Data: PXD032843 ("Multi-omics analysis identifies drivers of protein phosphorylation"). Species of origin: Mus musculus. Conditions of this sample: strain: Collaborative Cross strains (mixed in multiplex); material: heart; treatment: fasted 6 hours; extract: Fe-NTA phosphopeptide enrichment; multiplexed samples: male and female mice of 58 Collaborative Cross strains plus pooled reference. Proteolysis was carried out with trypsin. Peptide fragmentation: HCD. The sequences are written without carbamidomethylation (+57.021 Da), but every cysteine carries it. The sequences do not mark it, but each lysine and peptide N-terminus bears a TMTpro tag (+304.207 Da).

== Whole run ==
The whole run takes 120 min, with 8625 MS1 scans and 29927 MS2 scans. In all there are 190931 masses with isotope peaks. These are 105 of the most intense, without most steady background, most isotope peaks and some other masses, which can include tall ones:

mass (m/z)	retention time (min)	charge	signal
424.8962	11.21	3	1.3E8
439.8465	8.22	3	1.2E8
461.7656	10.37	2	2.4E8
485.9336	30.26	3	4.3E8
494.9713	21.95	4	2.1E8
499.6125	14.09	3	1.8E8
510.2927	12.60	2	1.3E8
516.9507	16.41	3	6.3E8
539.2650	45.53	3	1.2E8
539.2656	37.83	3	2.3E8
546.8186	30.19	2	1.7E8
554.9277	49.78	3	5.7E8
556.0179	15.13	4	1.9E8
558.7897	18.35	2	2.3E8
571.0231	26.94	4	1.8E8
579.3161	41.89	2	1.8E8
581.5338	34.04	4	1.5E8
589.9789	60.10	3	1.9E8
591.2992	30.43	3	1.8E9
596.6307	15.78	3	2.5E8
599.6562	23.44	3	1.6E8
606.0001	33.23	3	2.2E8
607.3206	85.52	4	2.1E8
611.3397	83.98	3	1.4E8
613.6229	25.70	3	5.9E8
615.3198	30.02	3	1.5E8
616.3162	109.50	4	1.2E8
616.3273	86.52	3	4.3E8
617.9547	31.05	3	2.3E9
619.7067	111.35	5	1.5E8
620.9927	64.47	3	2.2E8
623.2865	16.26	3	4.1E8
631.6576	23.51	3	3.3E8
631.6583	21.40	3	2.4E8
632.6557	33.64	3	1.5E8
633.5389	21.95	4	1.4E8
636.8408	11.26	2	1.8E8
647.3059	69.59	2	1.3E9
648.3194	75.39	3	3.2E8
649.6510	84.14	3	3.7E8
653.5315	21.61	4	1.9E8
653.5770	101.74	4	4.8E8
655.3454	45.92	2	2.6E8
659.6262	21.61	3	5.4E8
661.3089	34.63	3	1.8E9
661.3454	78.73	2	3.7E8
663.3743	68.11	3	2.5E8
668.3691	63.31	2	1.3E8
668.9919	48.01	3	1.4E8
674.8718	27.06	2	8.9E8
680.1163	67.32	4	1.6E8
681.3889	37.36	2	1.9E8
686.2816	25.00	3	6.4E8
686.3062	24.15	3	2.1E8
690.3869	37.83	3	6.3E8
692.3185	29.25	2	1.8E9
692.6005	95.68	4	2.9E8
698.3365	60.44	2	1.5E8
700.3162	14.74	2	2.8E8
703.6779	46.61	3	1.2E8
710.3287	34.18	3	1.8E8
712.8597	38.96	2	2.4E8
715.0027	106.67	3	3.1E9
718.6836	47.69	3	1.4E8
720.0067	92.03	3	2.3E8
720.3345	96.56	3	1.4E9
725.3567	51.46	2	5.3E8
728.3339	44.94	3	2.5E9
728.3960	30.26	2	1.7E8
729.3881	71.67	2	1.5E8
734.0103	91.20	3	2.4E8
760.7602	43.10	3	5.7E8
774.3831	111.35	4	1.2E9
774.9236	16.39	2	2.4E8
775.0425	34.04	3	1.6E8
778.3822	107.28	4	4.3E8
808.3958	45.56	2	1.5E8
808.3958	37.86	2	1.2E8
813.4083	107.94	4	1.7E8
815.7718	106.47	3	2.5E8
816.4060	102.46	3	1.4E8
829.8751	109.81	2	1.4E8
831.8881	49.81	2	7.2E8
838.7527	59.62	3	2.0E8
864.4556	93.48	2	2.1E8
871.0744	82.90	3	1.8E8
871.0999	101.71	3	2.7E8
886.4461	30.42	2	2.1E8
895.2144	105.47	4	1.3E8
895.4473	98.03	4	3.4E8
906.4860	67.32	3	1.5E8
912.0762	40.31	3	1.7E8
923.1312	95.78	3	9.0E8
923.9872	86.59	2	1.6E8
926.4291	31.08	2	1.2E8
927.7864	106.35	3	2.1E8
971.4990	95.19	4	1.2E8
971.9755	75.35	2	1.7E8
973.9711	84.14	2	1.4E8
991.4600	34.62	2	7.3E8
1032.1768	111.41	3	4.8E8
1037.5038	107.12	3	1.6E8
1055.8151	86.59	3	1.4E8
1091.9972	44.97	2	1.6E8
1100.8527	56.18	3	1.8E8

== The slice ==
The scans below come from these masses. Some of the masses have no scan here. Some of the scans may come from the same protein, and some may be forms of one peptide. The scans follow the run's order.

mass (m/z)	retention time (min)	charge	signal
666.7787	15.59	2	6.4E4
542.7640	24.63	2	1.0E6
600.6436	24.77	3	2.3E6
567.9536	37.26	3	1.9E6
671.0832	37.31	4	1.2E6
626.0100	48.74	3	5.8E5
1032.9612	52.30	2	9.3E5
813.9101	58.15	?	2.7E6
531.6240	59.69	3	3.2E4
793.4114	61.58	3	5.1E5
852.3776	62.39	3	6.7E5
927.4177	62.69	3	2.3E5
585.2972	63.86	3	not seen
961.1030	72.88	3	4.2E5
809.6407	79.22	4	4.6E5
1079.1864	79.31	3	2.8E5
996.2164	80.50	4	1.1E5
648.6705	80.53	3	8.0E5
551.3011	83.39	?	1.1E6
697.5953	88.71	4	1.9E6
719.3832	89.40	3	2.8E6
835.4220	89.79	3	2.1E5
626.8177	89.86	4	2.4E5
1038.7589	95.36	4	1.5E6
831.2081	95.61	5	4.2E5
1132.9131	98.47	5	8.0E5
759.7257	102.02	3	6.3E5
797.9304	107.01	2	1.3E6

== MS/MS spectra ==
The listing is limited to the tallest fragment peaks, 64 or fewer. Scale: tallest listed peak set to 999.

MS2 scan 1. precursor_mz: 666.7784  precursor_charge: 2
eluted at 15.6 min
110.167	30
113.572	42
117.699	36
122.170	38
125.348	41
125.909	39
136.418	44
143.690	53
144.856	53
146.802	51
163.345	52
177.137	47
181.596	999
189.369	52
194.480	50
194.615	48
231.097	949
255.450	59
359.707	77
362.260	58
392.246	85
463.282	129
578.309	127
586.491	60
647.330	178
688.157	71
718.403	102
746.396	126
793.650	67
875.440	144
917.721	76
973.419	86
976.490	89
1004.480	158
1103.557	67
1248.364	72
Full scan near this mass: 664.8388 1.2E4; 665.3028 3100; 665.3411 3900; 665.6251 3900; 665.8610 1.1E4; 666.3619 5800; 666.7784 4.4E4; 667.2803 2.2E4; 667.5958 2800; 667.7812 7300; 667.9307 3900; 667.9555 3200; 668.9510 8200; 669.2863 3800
Marked peaks: [(231.097, "y2"), (392.246, "b1"), (463.282, "b2"), (578.309, "b3"), (973.419, "b6"), (647.330, "b4-H3PO4"), (746.396, "b5-H3PO4"), (875.440, "b6-H3PO4"), (1004.480, "b7-H3PO4")]
Sequences that fit:
1. SADS[+79.9663]VEEPD (0.99)

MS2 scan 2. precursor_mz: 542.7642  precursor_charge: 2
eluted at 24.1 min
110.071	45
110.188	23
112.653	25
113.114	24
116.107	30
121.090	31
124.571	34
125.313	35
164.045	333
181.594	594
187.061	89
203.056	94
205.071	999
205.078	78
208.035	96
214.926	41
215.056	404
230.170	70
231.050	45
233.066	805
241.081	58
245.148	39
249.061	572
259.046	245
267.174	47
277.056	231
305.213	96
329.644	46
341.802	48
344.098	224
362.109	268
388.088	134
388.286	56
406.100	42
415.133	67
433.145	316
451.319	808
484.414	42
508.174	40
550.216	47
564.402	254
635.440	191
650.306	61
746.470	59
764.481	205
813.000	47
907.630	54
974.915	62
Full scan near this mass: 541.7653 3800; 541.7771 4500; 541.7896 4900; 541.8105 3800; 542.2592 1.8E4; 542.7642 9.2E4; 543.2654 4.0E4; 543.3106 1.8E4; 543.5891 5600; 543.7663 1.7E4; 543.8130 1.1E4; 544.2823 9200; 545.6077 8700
Marked peaks: no assignments
Sequences that fit: unknown

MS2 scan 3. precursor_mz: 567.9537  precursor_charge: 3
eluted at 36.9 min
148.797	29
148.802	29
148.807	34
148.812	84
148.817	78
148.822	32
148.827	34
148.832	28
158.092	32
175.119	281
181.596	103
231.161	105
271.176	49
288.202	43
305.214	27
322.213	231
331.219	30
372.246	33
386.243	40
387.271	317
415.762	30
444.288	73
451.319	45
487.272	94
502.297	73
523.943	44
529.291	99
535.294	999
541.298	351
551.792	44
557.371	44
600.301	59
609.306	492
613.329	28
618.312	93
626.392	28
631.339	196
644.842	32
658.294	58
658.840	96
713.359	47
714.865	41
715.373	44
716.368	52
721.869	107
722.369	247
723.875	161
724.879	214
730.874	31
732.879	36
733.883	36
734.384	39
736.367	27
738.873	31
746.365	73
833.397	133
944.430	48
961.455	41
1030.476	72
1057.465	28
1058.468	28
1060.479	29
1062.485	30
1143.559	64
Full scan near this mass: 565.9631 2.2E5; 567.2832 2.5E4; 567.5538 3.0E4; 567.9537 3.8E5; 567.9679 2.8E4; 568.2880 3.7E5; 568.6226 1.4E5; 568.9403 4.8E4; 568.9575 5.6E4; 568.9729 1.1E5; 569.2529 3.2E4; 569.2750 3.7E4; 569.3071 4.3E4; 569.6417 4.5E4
Marked peaks: [(175.119, "y1"), (288.202, "y2"), (387.271, "y3"), (502.297, "y4"), (631.339, "y5"), (746.365, "y6"), (833.397, "y7"), (961.455, "y8"), (231.161, "b1 2+"), (658.294, "b8 2+"), (158.092, "y1-NH3"), (271.176, "y2-NH3"), (613.329, "y5-H2O"), (944.430, "y8-NH3"), (1030.476, "y9-H3PO4"), (1143.559, "y10-H3PO4"), (557.371, "b2-NH3"), (322.213, "b3-H3PO4 2+"), (386.243, "b4-H3PO4 2+"), (487.272, "b6-H3PO4 2+"), (551.792, "b7-H3PO4 2+"), (609.306, "b8-H3PO4 2+"), (658.840, "b9-H3PO4 2+"), (535.294, "precursor-H3PO4 3+"), (305.214, "cleaved tag")]
Sequences that fit:
1. RLS[+79.9663]QSDEDVIR (0.99)

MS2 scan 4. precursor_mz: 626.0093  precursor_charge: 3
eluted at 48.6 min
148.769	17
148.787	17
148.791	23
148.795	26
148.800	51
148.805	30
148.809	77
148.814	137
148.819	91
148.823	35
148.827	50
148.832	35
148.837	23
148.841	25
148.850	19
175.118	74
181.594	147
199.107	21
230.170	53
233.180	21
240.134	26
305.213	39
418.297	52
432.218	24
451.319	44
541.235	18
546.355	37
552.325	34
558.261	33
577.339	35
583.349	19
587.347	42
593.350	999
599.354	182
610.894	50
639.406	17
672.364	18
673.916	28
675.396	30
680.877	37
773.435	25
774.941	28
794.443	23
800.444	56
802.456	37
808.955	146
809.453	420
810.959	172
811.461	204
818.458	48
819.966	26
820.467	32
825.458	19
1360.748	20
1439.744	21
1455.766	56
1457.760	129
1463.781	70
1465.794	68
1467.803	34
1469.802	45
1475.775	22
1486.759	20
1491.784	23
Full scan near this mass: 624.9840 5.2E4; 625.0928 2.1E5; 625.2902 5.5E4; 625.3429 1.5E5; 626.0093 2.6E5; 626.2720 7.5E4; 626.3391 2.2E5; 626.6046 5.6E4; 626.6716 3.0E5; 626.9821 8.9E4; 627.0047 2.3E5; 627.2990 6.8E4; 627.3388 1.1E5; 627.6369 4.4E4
Marked peaks: [(175.118, "y1"), (432.218, "y3"), (418.297, "b1"), (546.355, "b2"), (675.396, "b3"), (610.894, "b5 2+"), (639.406, "b6 2+"), (558.261, "y5-H3PO4"), (552.325, "y7-H3PO4 2+"), (1360.748, "y9-H3PO4"), (680.877, "y9-H3PO4 2+"), (673.916, "b7-H3PO4 2+"), (593.350, "precursor-H3PO4 3+"), (305.213, "cleaved tag")]
Sequences that fit:
1. IQELKGS[+79.9663]QER (0.99)

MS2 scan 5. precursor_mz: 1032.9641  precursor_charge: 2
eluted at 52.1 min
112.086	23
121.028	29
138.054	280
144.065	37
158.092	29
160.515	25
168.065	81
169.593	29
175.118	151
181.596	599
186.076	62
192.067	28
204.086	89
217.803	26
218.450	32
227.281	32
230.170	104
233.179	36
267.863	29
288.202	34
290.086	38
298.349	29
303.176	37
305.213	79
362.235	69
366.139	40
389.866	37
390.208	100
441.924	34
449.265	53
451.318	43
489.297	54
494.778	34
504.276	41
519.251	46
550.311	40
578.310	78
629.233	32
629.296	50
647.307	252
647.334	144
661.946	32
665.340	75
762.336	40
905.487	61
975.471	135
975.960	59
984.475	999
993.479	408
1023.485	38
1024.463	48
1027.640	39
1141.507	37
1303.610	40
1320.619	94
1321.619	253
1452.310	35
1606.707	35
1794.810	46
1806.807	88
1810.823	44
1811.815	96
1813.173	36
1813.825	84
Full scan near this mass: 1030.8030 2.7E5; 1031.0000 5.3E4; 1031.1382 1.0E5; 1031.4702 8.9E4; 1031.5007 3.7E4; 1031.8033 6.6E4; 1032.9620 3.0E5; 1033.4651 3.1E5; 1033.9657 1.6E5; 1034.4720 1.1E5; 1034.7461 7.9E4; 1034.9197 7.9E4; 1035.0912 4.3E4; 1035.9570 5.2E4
Marked peaks: [(175.118, "y1"), (303.176, "y2"), (390.208, "y3"), (519.251, "y4"), (647.307, "y5"), (762.336, "y6"), (362.235, "b1"), (449.265, "b2"), (578.310, "b3"), (665.340, "b4"), (158.092, "y1-NH3"), (629.296, "y5-H2O"), (647.334, "b4-H2O"), (550.311, "a3"), (112.086, "imm. R-NH3"), (305.213, "cleaved tag")]
Sequences that fit:
1. GSESPNS[+79.9663]FLDQESQR (0.55)
2. GSES[+79.9663]PNSFLDQESQR (0.45)

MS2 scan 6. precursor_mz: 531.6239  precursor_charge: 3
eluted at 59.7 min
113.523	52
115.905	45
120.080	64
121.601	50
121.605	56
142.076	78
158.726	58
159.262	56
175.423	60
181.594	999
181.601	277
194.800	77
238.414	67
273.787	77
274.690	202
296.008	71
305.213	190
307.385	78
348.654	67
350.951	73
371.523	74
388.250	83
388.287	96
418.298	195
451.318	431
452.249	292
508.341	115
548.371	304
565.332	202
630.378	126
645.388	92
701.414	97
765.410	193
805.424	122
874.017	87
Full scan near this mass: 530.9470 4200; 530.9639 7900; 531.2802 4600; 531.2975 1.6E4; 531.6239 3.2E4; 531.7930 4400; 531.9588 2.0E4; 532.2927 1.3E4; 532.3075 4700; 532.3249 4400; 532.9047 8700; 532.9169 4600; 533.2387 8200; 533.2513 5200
Marked peaks: [(451.318, "y1"), (548.371, "y2"), (274.690, "y2 2+"), (452.249, "b1"), (765.410, "b4"), (701.414, "b4-CH4SO"), (305.213, "cleaved tag")]
Sequences that fit:
1. M[+15.9949]ALET[+79.9663]VPK (0.45)

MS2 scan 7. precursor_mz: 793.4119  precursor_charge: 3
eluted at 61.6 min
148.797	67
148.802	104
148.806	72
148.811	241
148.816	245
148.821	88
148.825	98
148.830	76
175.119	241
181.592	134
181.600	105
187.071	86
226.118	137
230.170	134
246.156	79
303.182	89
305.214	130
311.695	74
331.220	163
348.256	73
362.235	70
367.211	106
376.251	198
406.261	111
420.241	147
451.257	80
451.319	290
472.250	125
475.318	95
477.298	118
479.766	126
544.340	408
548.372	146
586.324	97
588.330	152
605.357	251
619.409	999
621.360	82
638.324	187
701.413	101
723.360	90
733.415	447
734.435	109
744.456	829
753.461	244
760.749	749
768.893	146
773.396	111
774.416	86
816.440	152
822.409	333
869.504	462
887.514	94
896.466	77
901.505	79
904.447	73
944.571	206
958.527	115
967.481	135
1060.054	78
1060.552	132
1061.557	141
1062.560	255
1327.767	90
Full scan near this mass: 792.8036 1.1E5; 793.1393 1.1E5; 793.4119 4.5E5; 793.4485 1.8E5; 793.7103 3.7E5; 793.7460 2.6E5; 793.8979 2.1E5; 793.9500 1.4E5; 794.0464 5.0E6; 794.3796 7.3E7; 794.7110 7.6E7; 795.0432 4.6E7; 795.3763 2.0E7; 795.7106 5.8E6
Marked peaks: [(175.119, "y1"), (331.220, "y2"), (406.261, "b1"), (477.298, "b2"), (605.357, "b3"), (733.415, "b4"), (901.505, "b6"), (958.527, "b7"), (896.466, "y8-H3PO4"), (774.416, "y15-H3PO4 2+"), (588.330, "b3-NH3"), (760.749, "precursor-H3PO4 3+"), (226.118, "PAG internal"), (305.214, "cleaved tag")]
Sequences that fit:
1. TAQQPAGLALENVAS[+79.9663]PDRR (0.99)

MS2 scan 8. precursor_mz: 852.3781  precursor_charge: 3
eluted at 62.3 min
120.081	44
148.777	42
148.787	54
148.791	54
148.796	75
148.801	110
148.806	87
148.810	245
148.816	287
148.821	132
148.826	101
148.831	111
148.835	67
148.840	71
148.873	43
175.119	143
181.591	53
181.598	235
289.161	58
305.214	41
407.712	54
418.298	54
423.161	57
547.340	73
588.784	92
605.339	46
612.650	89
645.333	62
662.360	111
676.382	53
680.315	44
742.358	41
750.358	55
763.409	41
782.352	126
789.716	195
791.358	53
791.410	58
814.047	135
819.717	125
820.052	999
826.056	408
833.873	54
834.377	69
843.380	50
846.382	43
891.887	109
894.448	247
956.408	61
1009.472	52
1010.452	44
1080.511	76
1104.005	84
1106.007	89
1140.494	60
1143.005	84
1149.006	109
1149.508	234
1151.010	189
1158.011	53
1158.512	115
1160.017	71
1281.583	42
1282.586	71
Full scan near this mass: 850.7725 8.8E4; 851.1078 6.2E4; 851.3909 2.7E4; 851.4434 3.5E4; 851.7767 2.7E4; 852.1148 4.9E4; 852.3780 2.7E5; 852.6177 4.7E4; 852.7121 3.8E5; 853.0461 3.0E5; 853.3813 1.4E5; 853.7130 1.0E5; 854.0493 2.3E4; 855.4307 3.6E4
Marked peaks: [(175.119, "y1"), (605.339, "y5"), (662.360, "y6"), (763.409, "y7"), (894.448, "y8"), (1009.472, "y9"), (1080.511, "y10"), (1281.583, "y12"), (418.298, "b1"), (547.340, "b2"), (676.382, "b3"), (791.410, "b4"), (645.333, "y6-NH3"), (833.873, "y15-H3PO4 2+"), (588.784, "b7-H3PO4 2+"), (782.352, "b11-H3PO4 2+"), (819.717, "precursor-H3PO4 3+"), (120.081, "imm. F"), (305.214, "cleaved tag"), (834.377, "y15-H3PO4 2+ M+1")]
Sequences that fit:
1. LEEDRCS[+79.9663]NSADMTGPSFVR (0.98)

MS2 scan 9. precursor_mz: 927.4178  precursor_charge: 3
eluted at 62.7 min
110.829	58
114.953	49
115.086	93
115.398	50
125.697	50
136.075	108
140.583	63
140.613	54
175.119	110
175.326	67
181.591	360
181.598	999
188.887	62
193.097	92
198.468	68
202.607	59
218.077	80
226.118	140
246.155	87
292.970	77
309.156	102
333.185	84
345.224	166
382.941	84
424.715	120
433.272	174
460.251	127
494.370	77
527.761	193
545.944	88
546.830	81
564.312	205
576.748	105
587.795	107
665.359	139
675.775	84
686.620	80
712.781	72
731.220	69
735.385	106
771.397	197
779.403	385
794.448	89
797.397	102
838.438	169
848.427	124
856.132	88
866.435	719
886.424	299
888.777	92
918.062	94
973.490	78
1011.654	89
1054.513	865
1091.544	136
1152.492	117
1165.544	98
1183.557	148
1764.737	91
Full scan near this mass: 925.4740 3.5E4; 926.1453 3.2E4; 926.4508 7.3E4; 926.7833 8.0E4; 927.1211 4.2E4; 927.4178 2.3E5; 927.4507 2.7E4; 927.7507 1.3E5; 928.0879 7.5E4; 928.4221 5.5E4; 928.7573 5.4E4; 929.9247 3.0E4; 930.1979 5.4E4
Marked peaks: [(175.119, "y1"), (246.155, "y2"), (345.224, "y3"), (460.251, "y4"), (1152.492, "y10"), (576.748, "y10 2+"), (433.272, "b1"), (564.312, "b2"), (665.359, "b3"), (779.403, "b4"), (866.435, "b5"), (1091.544, "b7"), (771.397, "y7-H3PO4"), (886.424, "y8-H3PO4"), (1054.513, "y10-H3PO4"), (527.761, "y10-H3PO4 2+"), (1183.557, "y11-H3PO4"), (848.427, "b5-H2O"), (838.438, "a5"), (226.118, "PQ internal"), (136.075, "imm. Y")]
Sequences that fit:
1. QMTNSPQTSGYEPADS[+79.9663]LEDVAR (0.99)

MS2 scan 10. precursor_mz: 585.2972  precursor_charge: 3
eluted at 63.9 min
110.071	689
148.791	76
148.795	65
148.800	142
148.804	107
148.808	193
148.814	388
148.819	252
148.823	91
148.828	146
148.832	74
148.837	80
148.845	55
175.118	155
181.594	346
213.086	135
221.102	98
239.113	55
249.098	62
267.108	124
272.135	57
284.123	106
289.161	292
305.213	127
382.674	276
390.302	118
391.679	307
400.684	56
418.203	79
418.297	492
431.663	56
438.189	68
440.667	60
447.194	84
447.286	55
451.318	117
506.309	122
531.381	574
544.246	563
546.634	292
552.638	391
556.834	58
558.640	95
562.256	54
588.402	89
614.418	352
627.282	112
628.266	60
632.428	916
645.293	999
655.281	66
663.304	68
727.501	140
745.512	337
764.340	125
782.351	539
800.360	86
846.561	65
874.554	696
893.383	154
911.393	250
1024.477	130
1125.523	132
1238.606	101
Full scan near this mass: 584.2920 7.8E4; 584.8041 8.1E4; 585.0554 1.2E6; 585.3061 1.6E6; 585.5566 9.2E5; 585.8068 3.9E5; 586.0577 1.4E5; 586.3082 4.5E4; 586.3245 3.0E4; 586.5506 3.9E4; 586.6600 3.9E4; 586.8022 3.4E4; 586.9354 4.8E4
Marked peaks: [(175.118, "y1"), (289.161, "y2"), (418.203, "y3"), (440.667, "y7 2+"), (418.297, "b1"), (531.381, "b2"), (632.428, "b3"), (745.512, "b4"), (874.554, "b5"), (506.309, "b6 2+"), (556.834, "b7 2+"), (272.135, "y2-NH3"), (544.246, "y5-H3PO4"), (645.293, "y6-H3PO4"), (782.351, "y7-H3PO4"), (391.679, "y7-H3PO4 2+"), (431.663, "y7-H2O 2+"), (911.393, "y8-H3PO4"), (1024.477, "y9-H3PO4"), (1125.523, "y10-H3PO4"), (1238.606, "y11-H3PO4"), (614.418, "b3-H2O"), (727.501, "b4-H2O"), (390.302, "a1"), (846.561, "a5"), (552.638, "precursor-H3PO4 3+"), (221.102, "HT-H2O internal"), (239.113, "HT internal"), (249.098, "EH-H2O internal"), (267.108, "EH internal"), (110.071, "imm. H"), (305.213, "cleaved tag")]
Sequences that fit:
1. LLTLEHTGS[+79.9663]ENR (0.90)
2. LLTLEHT[+79.9663]GSENR (0.05)

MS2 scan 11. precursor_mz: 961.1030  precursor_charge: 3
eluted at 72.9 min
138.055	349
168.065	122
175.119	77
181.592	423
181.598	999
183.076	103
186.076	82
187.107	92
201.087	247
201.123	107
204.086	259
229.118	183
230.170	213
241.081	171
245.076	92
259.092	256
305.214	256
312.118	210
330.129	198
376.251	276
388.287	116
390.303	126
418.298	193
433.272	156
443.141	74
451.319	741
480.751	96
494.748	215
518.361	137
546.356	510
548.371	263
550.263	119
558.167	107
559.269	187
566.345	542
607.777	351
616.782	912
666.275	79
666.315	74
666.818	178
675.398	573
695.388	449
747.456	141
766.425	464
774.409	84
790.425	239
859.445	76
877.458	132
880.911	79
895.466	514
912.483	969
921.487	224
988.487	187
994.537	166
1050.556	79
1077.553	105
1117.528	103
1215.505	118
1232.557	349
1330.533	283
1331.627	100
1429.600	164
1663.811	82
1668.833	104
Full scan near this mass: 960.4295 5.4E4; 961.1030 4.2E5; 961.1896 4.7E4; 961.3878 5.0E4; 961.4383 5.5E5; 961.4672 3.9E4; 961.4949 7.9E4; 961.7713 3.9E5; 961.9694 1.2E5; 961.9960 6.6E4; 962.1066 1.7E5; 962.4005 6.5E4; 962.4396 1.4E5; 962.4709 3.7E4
Marked peaks: [(451.319, "y1"), (566.345, "y2"), (695.388, "y3"), (766.425, "y4"), (895.466, "y5"), (994.537, "y6"), (376.251, "b1"), (433.272, "b2"), (546.356, "b3"), (675.398, "b4"), (790.425, "b5"), (1215.505, "b8"), (1330.533, "b9"), (1429.600, "b10"), (877.458, "y5-H2O"), (859.445, "b6-H3PO4"), (988.487, "b7-H3PO4"), (1117.528, "b8-H3PO4"), (1232.557, "b9-H3PO4"), (1331.627, "b10-H3PO4"), (518.361, "a3"), (183.076, "EA-H2O internal"), (201.087, "EA internal"), (201.123, "VE-CO internal"), (229.118, "VE internal"), (241.081, "EE-H2O internal"), (245.076, "ED internal"), (259.092, "EE internal"), (312.118, "EEA-H2O internal"), (330.129, "EEA internal"), (305.214, "cleaved tag")]
Sequences that fit:
1. AGLEDS[+79.9663]EEDVEEAEVEAEDK (0.99)

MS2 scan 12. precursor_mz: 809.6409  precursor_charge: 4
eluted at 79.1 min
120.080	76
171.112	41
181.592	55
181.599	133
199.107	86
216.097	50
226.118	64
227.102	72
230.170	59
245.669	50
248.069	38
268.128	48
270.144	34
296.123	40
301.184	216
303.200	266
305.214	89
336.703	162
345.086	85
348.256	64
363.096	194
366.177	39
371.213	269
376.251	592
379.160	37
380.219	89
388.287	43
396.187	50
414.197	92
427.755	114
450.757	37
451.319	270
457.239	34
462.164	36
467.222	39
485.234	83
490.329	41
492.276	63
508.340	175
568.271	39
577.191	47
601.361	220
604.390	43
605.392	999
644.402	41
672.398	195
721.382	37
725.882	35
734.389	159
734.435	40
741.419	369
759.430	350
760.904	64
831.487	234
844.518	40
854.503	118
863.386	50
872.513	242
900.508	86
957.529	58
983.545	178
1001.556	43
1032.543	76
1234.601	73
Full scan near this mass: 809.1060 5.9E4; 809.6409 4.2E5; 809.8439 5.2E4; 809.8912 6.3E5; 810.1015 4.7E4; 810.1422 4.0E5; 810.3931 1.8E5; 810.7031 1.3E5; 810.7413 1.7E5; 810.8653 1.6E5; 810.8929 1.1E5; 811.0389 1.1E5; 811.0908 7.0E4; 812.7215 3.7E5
Marked peaks: [(451.319, "y1"), (508.340, "y2"), (605.392, "y3"), (303.200, "y3 2+"), (734.435, "y4"), (831.487, "y5"), (376.251, "b1"), (601.361, "b3"), (672.398, "b4"), (759.430, "b5"), (872.513, "b6"), (1032.543, "b7"), (1234.601, "b9"), (490.329, "y2-H2O"), (900.508, "y6-H3PO4"), (450.757, "y6-H3PO4 2+"), (1001.556, "y7-H3PO4"), (741.419, "b5-H2O"), (854.503, "b6-H2O"), (348.256, "a1"), (644.402, "a4"), (844.518, "a6"), (171.112, "PT-CO internal"), (199.107, "PT internal"), (216.097, "SQ internal"), (226.118, "PQ internal"), (227.102, "PE internal"), (248.069, "CS internal"), (345.086, "CSD-H2O internal"), (363.096, "CSD internal"), (414.197, "PTSQ internal"), (462.164, "CSDV internal"), (485.234, "PTSQA internal"), (120.080, "imm. F"), (305.214, "cleaved tag")]
Sequences that fit:
1. APQASICSDVDGFPTSQATS[+79.9663]PEPGK (0.99)

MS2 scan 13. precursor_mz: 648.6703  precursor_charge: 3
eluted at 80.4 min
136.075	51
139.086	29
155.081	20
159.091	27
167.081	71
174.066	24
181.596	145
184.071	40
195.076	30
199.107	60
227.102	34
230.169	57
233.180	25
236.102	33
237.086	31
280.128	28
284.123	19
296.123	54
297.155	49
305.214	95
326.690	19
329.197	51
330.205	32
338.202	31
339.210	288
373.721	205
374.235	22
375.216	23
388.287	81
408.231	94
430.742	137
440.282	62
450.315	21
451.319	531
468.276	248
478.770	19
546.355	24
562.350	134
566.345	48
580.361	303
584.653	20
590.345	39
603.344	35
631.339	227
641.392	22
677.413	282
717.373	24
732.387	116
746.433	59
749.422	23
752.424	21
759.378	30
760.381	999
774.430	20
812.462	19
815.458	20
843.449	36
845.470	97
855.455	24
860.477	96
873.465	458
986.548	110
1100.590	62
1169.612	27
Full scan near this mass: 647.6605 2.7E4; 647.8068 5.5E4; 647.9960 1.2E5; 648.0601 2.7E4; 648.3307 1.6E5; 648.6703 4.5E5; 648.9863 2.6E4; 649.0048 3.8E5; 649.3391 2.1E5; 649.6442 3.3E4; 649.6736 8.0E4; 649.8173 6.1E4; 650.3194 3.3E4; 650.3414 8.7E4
Marked peaks: [(451.319, "y1"), (580.361, "y2"), (677.413, "y3"), (339.210, "y3 2+"), (468.276, "b1"), (631.339, "b2"), (760.381, "b3"), (873.465, "b4"), (986.548, "b5"), (1100.590, "b6"), (562.350, "y2-H2O"), (330.205, "y3-H2O 2+"), (746.433, "y4-H3PO4"), (373.721, "y4-H3PO4 2+"), (860.477, "y5-H3PO4"), (430.742, "y5-H3PO4 2+"), (855.455, "b4-H2O"), (1169.612, "b7-H3PO4"), (440.282, "a1"), (603.344, "a2"), (732.387, "a3"), (845.470, "a4"), (199.107, "PE-CO internal"), (227.102, "PE internal"), (136.075, "imm. Y"), (305.214, "cleaved tag")]
Sequences that fit:
1. YYEILNS[+79.9663]PEK (0.99)

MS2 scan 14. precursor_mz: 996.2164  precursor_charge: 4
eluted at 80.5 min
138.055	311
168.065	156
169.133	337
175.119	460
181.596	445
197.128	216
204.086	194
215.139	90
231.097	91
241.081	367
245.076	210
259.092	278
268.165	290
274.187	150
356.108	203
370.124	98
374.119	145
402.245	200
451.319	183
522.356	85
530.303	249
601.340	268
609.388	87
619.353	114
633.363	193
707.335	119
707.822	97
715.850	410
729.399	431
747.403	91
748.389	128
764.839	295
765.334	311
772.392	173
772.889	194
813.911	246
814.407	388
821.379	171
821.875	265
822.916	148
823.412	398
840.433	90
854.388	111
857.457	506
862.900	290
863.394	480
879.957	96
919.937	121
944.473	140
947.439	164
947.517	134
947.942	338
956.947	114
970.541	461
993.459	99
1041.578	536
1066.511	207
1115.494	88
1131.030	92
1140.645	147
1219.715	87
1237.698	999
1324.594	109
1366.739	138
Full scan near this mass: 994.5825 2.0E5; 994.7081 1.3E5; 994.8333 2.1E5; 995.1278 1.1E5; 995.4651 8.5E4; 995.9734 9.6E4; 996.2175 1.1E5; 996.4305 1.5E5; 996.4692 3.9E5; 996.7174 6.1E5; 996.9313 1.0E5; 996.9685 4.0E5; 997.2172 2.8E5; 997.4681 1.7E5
Marked peaks: no assignments
Sequences that fit: no peptide assigned

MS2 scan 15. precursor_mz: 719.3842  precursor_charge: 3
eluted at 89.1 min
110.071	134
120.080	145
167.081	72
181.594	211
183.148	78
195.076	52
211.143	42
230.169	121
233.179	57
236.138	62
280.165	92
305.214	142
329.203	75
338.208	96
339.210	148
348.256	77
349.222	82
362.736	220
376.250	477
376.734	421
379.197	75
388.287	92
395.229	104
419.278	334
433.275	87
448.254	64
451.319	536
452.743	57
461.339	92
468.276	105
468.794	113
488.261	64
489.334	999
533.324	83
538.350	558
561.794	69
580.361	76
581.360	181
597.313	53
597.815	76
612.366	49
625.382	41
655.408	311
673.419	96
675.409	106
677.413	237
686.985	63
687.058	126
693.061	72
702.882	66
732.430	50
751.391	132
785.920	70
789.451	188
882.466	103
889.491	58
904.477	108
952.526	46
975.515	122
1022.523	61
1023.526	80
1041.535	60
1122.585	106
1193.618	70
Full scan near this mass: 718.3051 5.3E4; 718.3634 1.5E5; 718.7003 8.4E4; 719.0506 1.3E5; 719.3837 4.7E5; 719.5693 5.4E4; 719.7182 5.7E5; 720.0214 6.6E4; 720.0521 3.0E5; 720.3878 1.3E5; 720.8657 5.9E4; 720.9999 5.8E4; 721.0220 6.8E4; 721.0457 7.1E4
Marked peaks: [(451.319, "y1"), (538.350, "y2"), (675.409, "y3"), (338.208, "y3 2+"), (732.430, "y4"), (789.451, "y5"), (395.229, "y5 2+"), (904.477, "y6"), (452.743, "y6 2+"), (975.515, "y7"), (488.261, "y7 2+"), (1122.585, "y8"), (561.794, "y8 2+"), (1193.618, "y9"), (597.313, "y9 2+"), (376.250, "b1"), (489.334, "b2"), (329.203, "y3-H2O 2+"), (655.408, "b4-H3PO4"), (348.256, "a1"), (461.339, "a2"), (183.148, "LP-CO internal"), (211.143, "LP internal"), (110.071, "imm. H"), (120.080, "imm. F"), (305.214, "cleaved tag"), (597.815, "y9 2+ M+1")]
Sequences that fit:
1. ALPS[+79.9663]PIAFADGGHSK (0.99)

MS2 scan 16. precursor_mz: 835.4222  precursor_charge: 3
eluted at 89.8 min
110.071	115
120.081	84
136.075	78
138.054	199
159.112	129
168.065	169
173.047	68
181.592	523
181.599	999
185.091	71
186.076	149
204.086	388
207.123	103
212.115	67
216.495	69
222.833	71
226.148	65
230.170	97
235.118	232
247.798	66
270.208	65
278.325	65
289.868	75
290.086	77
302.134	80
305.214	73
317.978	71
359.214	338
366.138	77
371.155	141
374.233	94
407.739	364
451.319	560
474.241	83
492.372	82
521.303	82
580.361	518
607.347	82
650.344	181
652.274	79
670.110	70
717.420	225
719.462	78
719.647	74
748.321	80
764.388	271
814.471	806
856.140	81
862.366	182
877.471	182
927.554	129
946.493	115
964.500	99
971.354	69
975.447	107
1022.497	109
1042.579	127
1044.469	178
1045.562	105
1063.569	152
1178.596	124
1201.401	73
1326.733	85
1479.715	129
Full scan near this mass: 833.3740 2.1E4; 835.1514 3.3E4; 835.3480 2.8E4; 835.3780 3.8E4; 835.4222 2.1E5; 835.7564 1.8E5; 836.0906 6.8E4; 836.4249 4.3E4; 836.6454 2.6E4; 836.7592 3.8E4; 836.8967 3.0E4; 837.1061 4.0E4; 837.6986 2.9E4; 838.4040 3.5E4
Marked peaks: [(451.319, "y1"), (580.361, "y2"), (717.420, "y3"), (359.214, "y3 2+"), (814.471, "y4"), (407.739, "y4 2+"), (927.554, "y5"), (1042.579, "y6"), (748.321, "b3"), (862.366, "b4"), (975.447, "b5"), (521.303, "b2-H3PO4"), (650.344, "b3-H3PO4"), (764.388, "b4-H3PO4"), (877.471, "b5-H3PO4"), (964.500, "b6-H3PO4"), (1044.469, "b6-H2O"), (1063.569, "b7-H3PO4"), (1178.596, "b8-H3PO4"), (1479.715, "b11-H3PO4"), (207.123, "PH-CO internal"), (235.118, "PH internal"), (302.134, "SVD internal"), (110.071, "imm. H"), (120.081, "imm. F"), (305.214, "cleaved tag")]
Sequences that fit:
1. S[+79.9663]FENISVDSVDLPHEK (0.99)

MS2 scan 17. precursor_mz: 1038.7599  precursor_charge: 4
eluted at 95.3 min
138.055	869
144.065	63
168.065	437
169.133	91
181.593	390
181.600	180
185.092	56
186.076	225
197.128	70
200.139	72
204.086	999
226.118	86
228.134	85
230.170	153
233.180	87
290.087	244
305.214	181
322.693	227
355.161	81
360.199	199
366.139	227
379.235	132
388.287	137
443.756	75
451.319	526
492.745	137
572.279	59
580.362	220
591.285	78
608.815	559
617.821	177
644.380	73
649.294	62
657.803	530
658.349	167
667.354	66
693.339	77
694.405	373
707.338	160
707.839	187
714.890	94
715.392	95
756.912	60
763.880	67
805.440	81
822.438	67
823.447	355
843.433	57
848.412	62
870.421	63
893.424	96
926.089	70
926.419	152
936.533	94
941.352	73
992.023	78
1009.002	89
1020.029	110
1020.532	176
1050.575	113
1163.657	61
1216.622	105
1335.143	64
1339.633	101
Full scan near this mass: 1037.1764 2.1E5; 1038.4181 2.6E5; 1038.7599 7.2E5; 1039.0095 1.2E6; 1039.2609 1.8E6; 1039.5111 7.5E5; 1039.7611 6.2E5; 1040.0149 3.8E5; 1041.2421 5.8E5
Marked peaks: [(451.319, "y1"), (714.890, "y11 2+"), (822.438, "y14 2+"), (305.214, "cleaved tag"), (715.392, "y11 2+ M+1")]
Sequences that fit:
1. RESESCDCLQGFQIVHSLGGGTGSGMGTLLM[+15.9949]NK at M+1 (0.35)
2. RESESCDCLQGFQIVHSLGGGTGSGM[+15.9949]GTLLMNK at M+1 (0.15)
3. GQAPDLIGKQDSVYEEDWDMLDVDEDEK (0.10)

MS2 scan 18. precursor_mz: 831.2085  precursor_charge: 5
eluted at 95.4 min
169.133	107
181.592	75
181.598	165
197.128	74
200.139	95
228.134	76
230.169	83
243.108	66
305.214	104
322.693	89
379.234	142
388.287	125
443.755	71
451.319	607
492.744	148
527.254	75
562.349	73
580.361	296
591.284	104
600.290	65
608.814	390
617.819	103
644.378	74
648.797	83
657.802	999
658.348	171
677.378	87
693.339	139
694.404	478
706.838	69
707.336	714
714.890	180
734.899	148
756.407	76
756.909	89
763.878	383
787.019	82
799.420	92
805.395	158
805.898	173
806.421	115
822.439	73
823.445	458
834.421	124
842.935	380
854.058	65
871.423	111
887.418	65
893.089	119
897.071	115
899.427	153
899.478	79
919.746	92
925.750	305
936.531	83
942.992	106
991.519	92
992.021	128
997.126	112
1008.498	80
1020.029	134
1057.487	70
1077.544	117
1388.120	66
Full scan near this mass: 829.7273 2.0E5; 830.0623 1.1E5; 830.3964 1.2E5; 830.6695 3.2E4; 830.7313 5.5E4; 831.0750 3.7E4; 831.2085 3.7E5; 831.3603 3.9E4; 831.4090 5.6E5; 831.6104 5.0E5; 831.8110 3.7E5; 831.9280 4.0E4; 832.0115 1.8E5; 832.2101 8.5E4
Marked peaks: [(451.319, "y1"), (580.361, "y2"), (562.349, "y2-H2O"), (677.378, "y3-H2O"), (806.421, "y4-H2O"), (305.214, "cleaved tag")]
Sequences that fit:
1. GQAPDLIGKQDSVYEEDWDMLDVDEDEK (0.25)
2. RESESCDCLQGFQIVHSLGGGTGSGMGTLLM[+15.9949]NK at M+1 (0.15)
3. RESESCDCLQGFQIVHSLGGGTGSGM[+15.9949]GTLLMNK at M+1 (0.05)

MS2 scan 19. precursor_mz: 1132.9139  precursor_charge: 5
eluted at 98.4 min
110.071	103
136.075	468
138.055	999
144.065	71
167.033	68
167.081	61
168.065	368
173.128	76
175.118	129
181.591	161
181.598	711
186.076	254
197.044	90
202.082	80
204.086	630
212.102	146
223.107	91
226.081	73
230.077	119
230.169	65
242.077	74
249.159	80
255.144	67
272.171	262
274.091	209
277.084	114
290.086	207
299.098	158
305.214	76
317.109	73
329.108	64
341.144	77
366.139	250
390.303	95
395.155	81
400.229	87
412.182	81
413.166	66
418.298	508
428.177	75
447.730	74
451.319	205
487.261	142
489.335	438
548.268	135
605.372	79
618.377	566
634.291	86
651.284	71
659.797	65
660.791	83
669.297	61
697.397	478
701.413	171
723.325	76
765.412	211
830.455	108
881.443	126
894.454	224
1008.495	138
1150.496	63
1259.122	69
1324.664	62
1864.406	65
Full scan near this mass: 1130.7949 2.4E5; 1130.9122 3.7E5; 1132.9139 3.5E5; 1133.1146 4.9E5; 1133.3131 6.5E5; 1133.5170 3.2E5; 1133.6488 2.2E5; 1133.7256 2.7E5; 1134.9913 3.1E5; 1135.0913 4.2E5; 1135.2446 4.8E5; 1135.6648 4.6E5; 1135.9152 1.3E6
Marked peaks: no assignments
Sequences that fit: unknown

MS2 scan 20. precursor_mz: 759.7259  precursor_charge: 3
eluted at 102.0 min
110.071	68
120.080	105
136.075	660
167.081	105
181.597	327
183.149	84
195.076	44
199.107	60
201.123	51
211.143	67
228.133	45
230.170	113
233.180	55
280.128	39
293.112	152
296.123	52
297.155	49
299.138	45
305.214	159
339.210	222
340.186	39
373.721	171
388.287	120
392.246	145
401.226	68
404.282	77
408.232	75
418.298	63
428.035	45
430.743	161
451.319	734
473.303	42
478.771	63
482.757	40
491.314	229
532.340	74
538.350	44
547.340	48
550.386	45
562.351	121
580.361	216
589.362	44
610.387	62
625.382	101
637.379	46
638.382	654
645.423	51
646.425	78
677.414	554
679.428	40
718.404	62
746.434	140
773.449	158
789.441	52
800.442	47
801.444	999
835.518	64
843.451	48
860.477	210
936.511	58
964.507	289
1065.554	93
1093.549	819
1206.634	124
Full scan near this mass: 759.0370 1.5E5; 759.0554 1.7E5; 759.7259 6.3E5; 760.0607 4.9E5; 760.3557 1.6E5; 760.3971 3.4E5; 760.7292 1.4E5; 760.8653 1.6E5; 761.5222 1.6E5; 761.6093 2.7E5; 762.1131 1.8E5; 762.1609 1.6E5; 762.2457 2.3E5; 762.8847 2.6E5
Compared with scan 13, this peptide measures about 333.17 Da heavier. The peaks in common include that scan's y1, y2, y3 and y3 2+. Moved by the same mass: that scan's b1 to 801.444 (b4 here), b2 to 964.507 (b5 here), b3 to 1093.549 (b6 here), b4 to 1206.634 (b7 here).
Marked peaks: [(451.319, "y1"), (580.361, "y2"), (677.414, "y3"), (339.210, "y3 2+"), (392.246, "b1"), (491.314, "b2"), (638.382, "b3"), (801.444, "b4"), (964.507, "b5"), (1093.549, "b6"), (1206.634, "b7"), (562.351, "y2-H2O"), (746.434, "y4-H3PO4"), (373.721, "y4-H3PO4 2+"), (860.477, "y5-H3PO4"), (430.743, "y5-H3PO4 2+"), (473.303, "b2-H2O"), (610.387, "a3"), (773.449, "a4"), (936.511, "a5"), (1065.554, "a6"), (228.133, "LN internal"), (293.112, "YE internal"), (120.080, "imm. F"), (136.075, "imm. Y"), (305.214, "cleaved tag")]
Sequences that fit:
1. SVFYYEILNS[+79.9663]PEK (0.99)

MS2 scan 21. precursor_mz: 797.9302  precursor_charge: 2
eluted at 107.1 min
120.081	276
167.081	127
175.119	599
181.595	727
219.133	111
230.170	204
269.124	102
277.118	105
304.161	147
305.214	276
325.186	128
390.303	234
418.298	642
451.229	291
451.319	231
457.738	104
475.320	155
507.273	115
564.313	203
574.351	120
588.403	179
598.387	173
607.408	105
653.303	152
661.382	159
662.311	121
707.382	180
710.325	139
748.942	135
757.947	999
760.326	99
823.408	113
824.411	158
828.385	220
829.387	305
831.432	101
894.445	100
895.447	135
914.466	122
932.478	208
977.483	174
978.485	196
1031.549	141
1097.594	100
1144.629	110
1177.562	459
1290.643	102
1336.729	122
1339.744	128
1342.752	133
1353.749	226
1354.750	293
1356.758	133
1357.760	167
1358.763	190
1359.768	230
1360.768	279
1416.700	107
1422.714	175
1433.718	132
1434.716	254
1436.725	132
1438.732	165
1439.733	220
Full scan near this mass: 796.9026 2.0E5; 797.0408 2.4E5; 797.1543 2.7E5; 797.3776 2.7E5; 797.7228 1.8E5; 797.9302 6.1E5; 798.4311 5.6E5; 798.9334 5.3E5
Marked peaks: [(175.119, "y1"), (304.161, "y2"), (451.229, "y3"), (564.313, "y4"), (1177.562, "y9"), (418.298, "b1"), (475.320, "b2"), (588.403, "b3"), (831.432, "b4"), (932.478, "b5"), (1031.549, "b6"), (1144.629, "b7"), (914.466, "b5-H2O"), (390.303, "a1"), (748.942, "precursor-H3PO4 2+"), (120.081, "imm. F"), (305.214, "cleaved tag")]
Sequences that fit:
1. LGIY[+79.9663]TVLFER (0.99)

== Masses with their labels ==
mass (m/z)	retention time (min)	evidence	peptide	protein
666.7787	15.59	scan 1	SADS[+79.9663]VEEPD	Jcad
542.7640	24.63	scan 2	unlabelled	-
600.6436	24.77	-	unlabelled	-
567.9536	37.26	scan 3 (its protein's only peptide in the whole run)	RLS[+79.9663]QSDEDVIR	Wdr26 (rests on one peptide)
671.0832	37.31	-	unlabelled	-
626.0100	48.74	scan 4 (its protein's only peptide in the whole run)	IQELKGS[+79.9663]QER	Ces2e (rests on one peptide)
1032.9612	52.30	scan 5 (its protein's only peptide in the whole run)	GSESPNS[+79.9663]FLDQESQR (site uncertain)	Cnksr3 (rests on one peptide)
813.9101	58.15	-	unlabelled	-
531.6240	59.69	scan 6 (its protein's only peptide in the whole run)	M[+15.9949]ALET[+79.9663]VPK (only a guess)	Supt4h1a (or a close relative), if the peptide is right (rests on one peptide)
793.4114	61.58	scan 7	TAQQPAGLALENVAS[+79.9663]PDRR	Jcad
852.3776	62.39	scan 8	LEEDRCS[+79.9663]NSADMTGPSFVR	Arhgap29
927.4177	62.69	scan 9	QMTNSPQTSGYEPADS[+79.9663]LEDVAR	Arhgap29
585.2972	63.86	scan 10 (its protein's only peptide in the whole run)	LLTLEHTGS[+79.9663]ENR (site uncertain)	Sbk1 (rests on one peptide)
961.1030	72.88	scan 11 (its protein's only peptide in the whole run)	AGLEDS[+79.9663]EEDVEEAEVEAEDK	Tubb1 (rests on one peptide)
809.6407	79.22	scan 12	APQASICSDVDGFPTSQATS[+79.9663]PEPGK	Jcad
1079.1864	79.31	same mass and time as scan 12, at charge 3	APQASICSDVDGFPTSQATS[+79.9663]PEPGK	Jcad
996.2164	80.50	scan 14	unlabelled	-
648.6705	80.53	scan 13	YYEILNS[+79.9663]PEK	Ywhaz (or a close relative)
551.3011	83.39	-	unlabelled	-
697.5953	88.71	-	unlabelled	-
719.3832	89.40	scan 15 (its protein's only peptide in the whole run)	ALPS[+79.9663]PIAFADGGHSK	Ccdc141 (rests on one peptide)
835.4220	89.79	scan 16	S[+79.9663]FENISVDSVDLPHEK	Arhgap29
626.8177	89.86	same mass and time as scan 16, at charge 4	S[+79.9663]FENISVDSVDLPHEK	Arhgap29
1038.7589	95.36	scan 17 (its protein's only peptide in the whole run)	RESESCDCLQGFQIVHSLGGGTGSGMGTLLM[+15.9949]NK at M+1 (only a guess)	Tubb1, if the peptide is right (rests on one peptide)
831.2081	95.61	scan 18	GQAPDLIGKQDSVYEEDWDMLDVDEDEK (only a guess)	-
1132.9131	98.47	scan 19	unlabelled	-
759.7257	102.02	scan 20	SVFYYEILNS[+79.9663]PEK	Ywhaz (or a close relative)
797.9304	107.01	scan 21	LGIY[+79.9663]TVLFER	Slc25a11

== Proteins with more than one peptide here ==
- Scans 1, 7 and 12: 3 peptides of Junctional cadherin 5-associated protein (Jcad, Q5DTX6). These scans cover residues 874-892, 1146-1170 and 1245-1253 of its 1320 residues.
- Scans 8, 9 and 16: 3 peptides of Rho GTPase-activating protein 29 (Arhgap29, Q8CGF1). These scans cover residues 171-186, 486-507 and 515-533 of its 1266 residues.
- Scans 13 and 20: 2 peptides of 14-3-3 protein zeta/delta (Ywhaz, P63101). These scans cover residues 175-187 of its 245 residues. Each could also come from a close relative.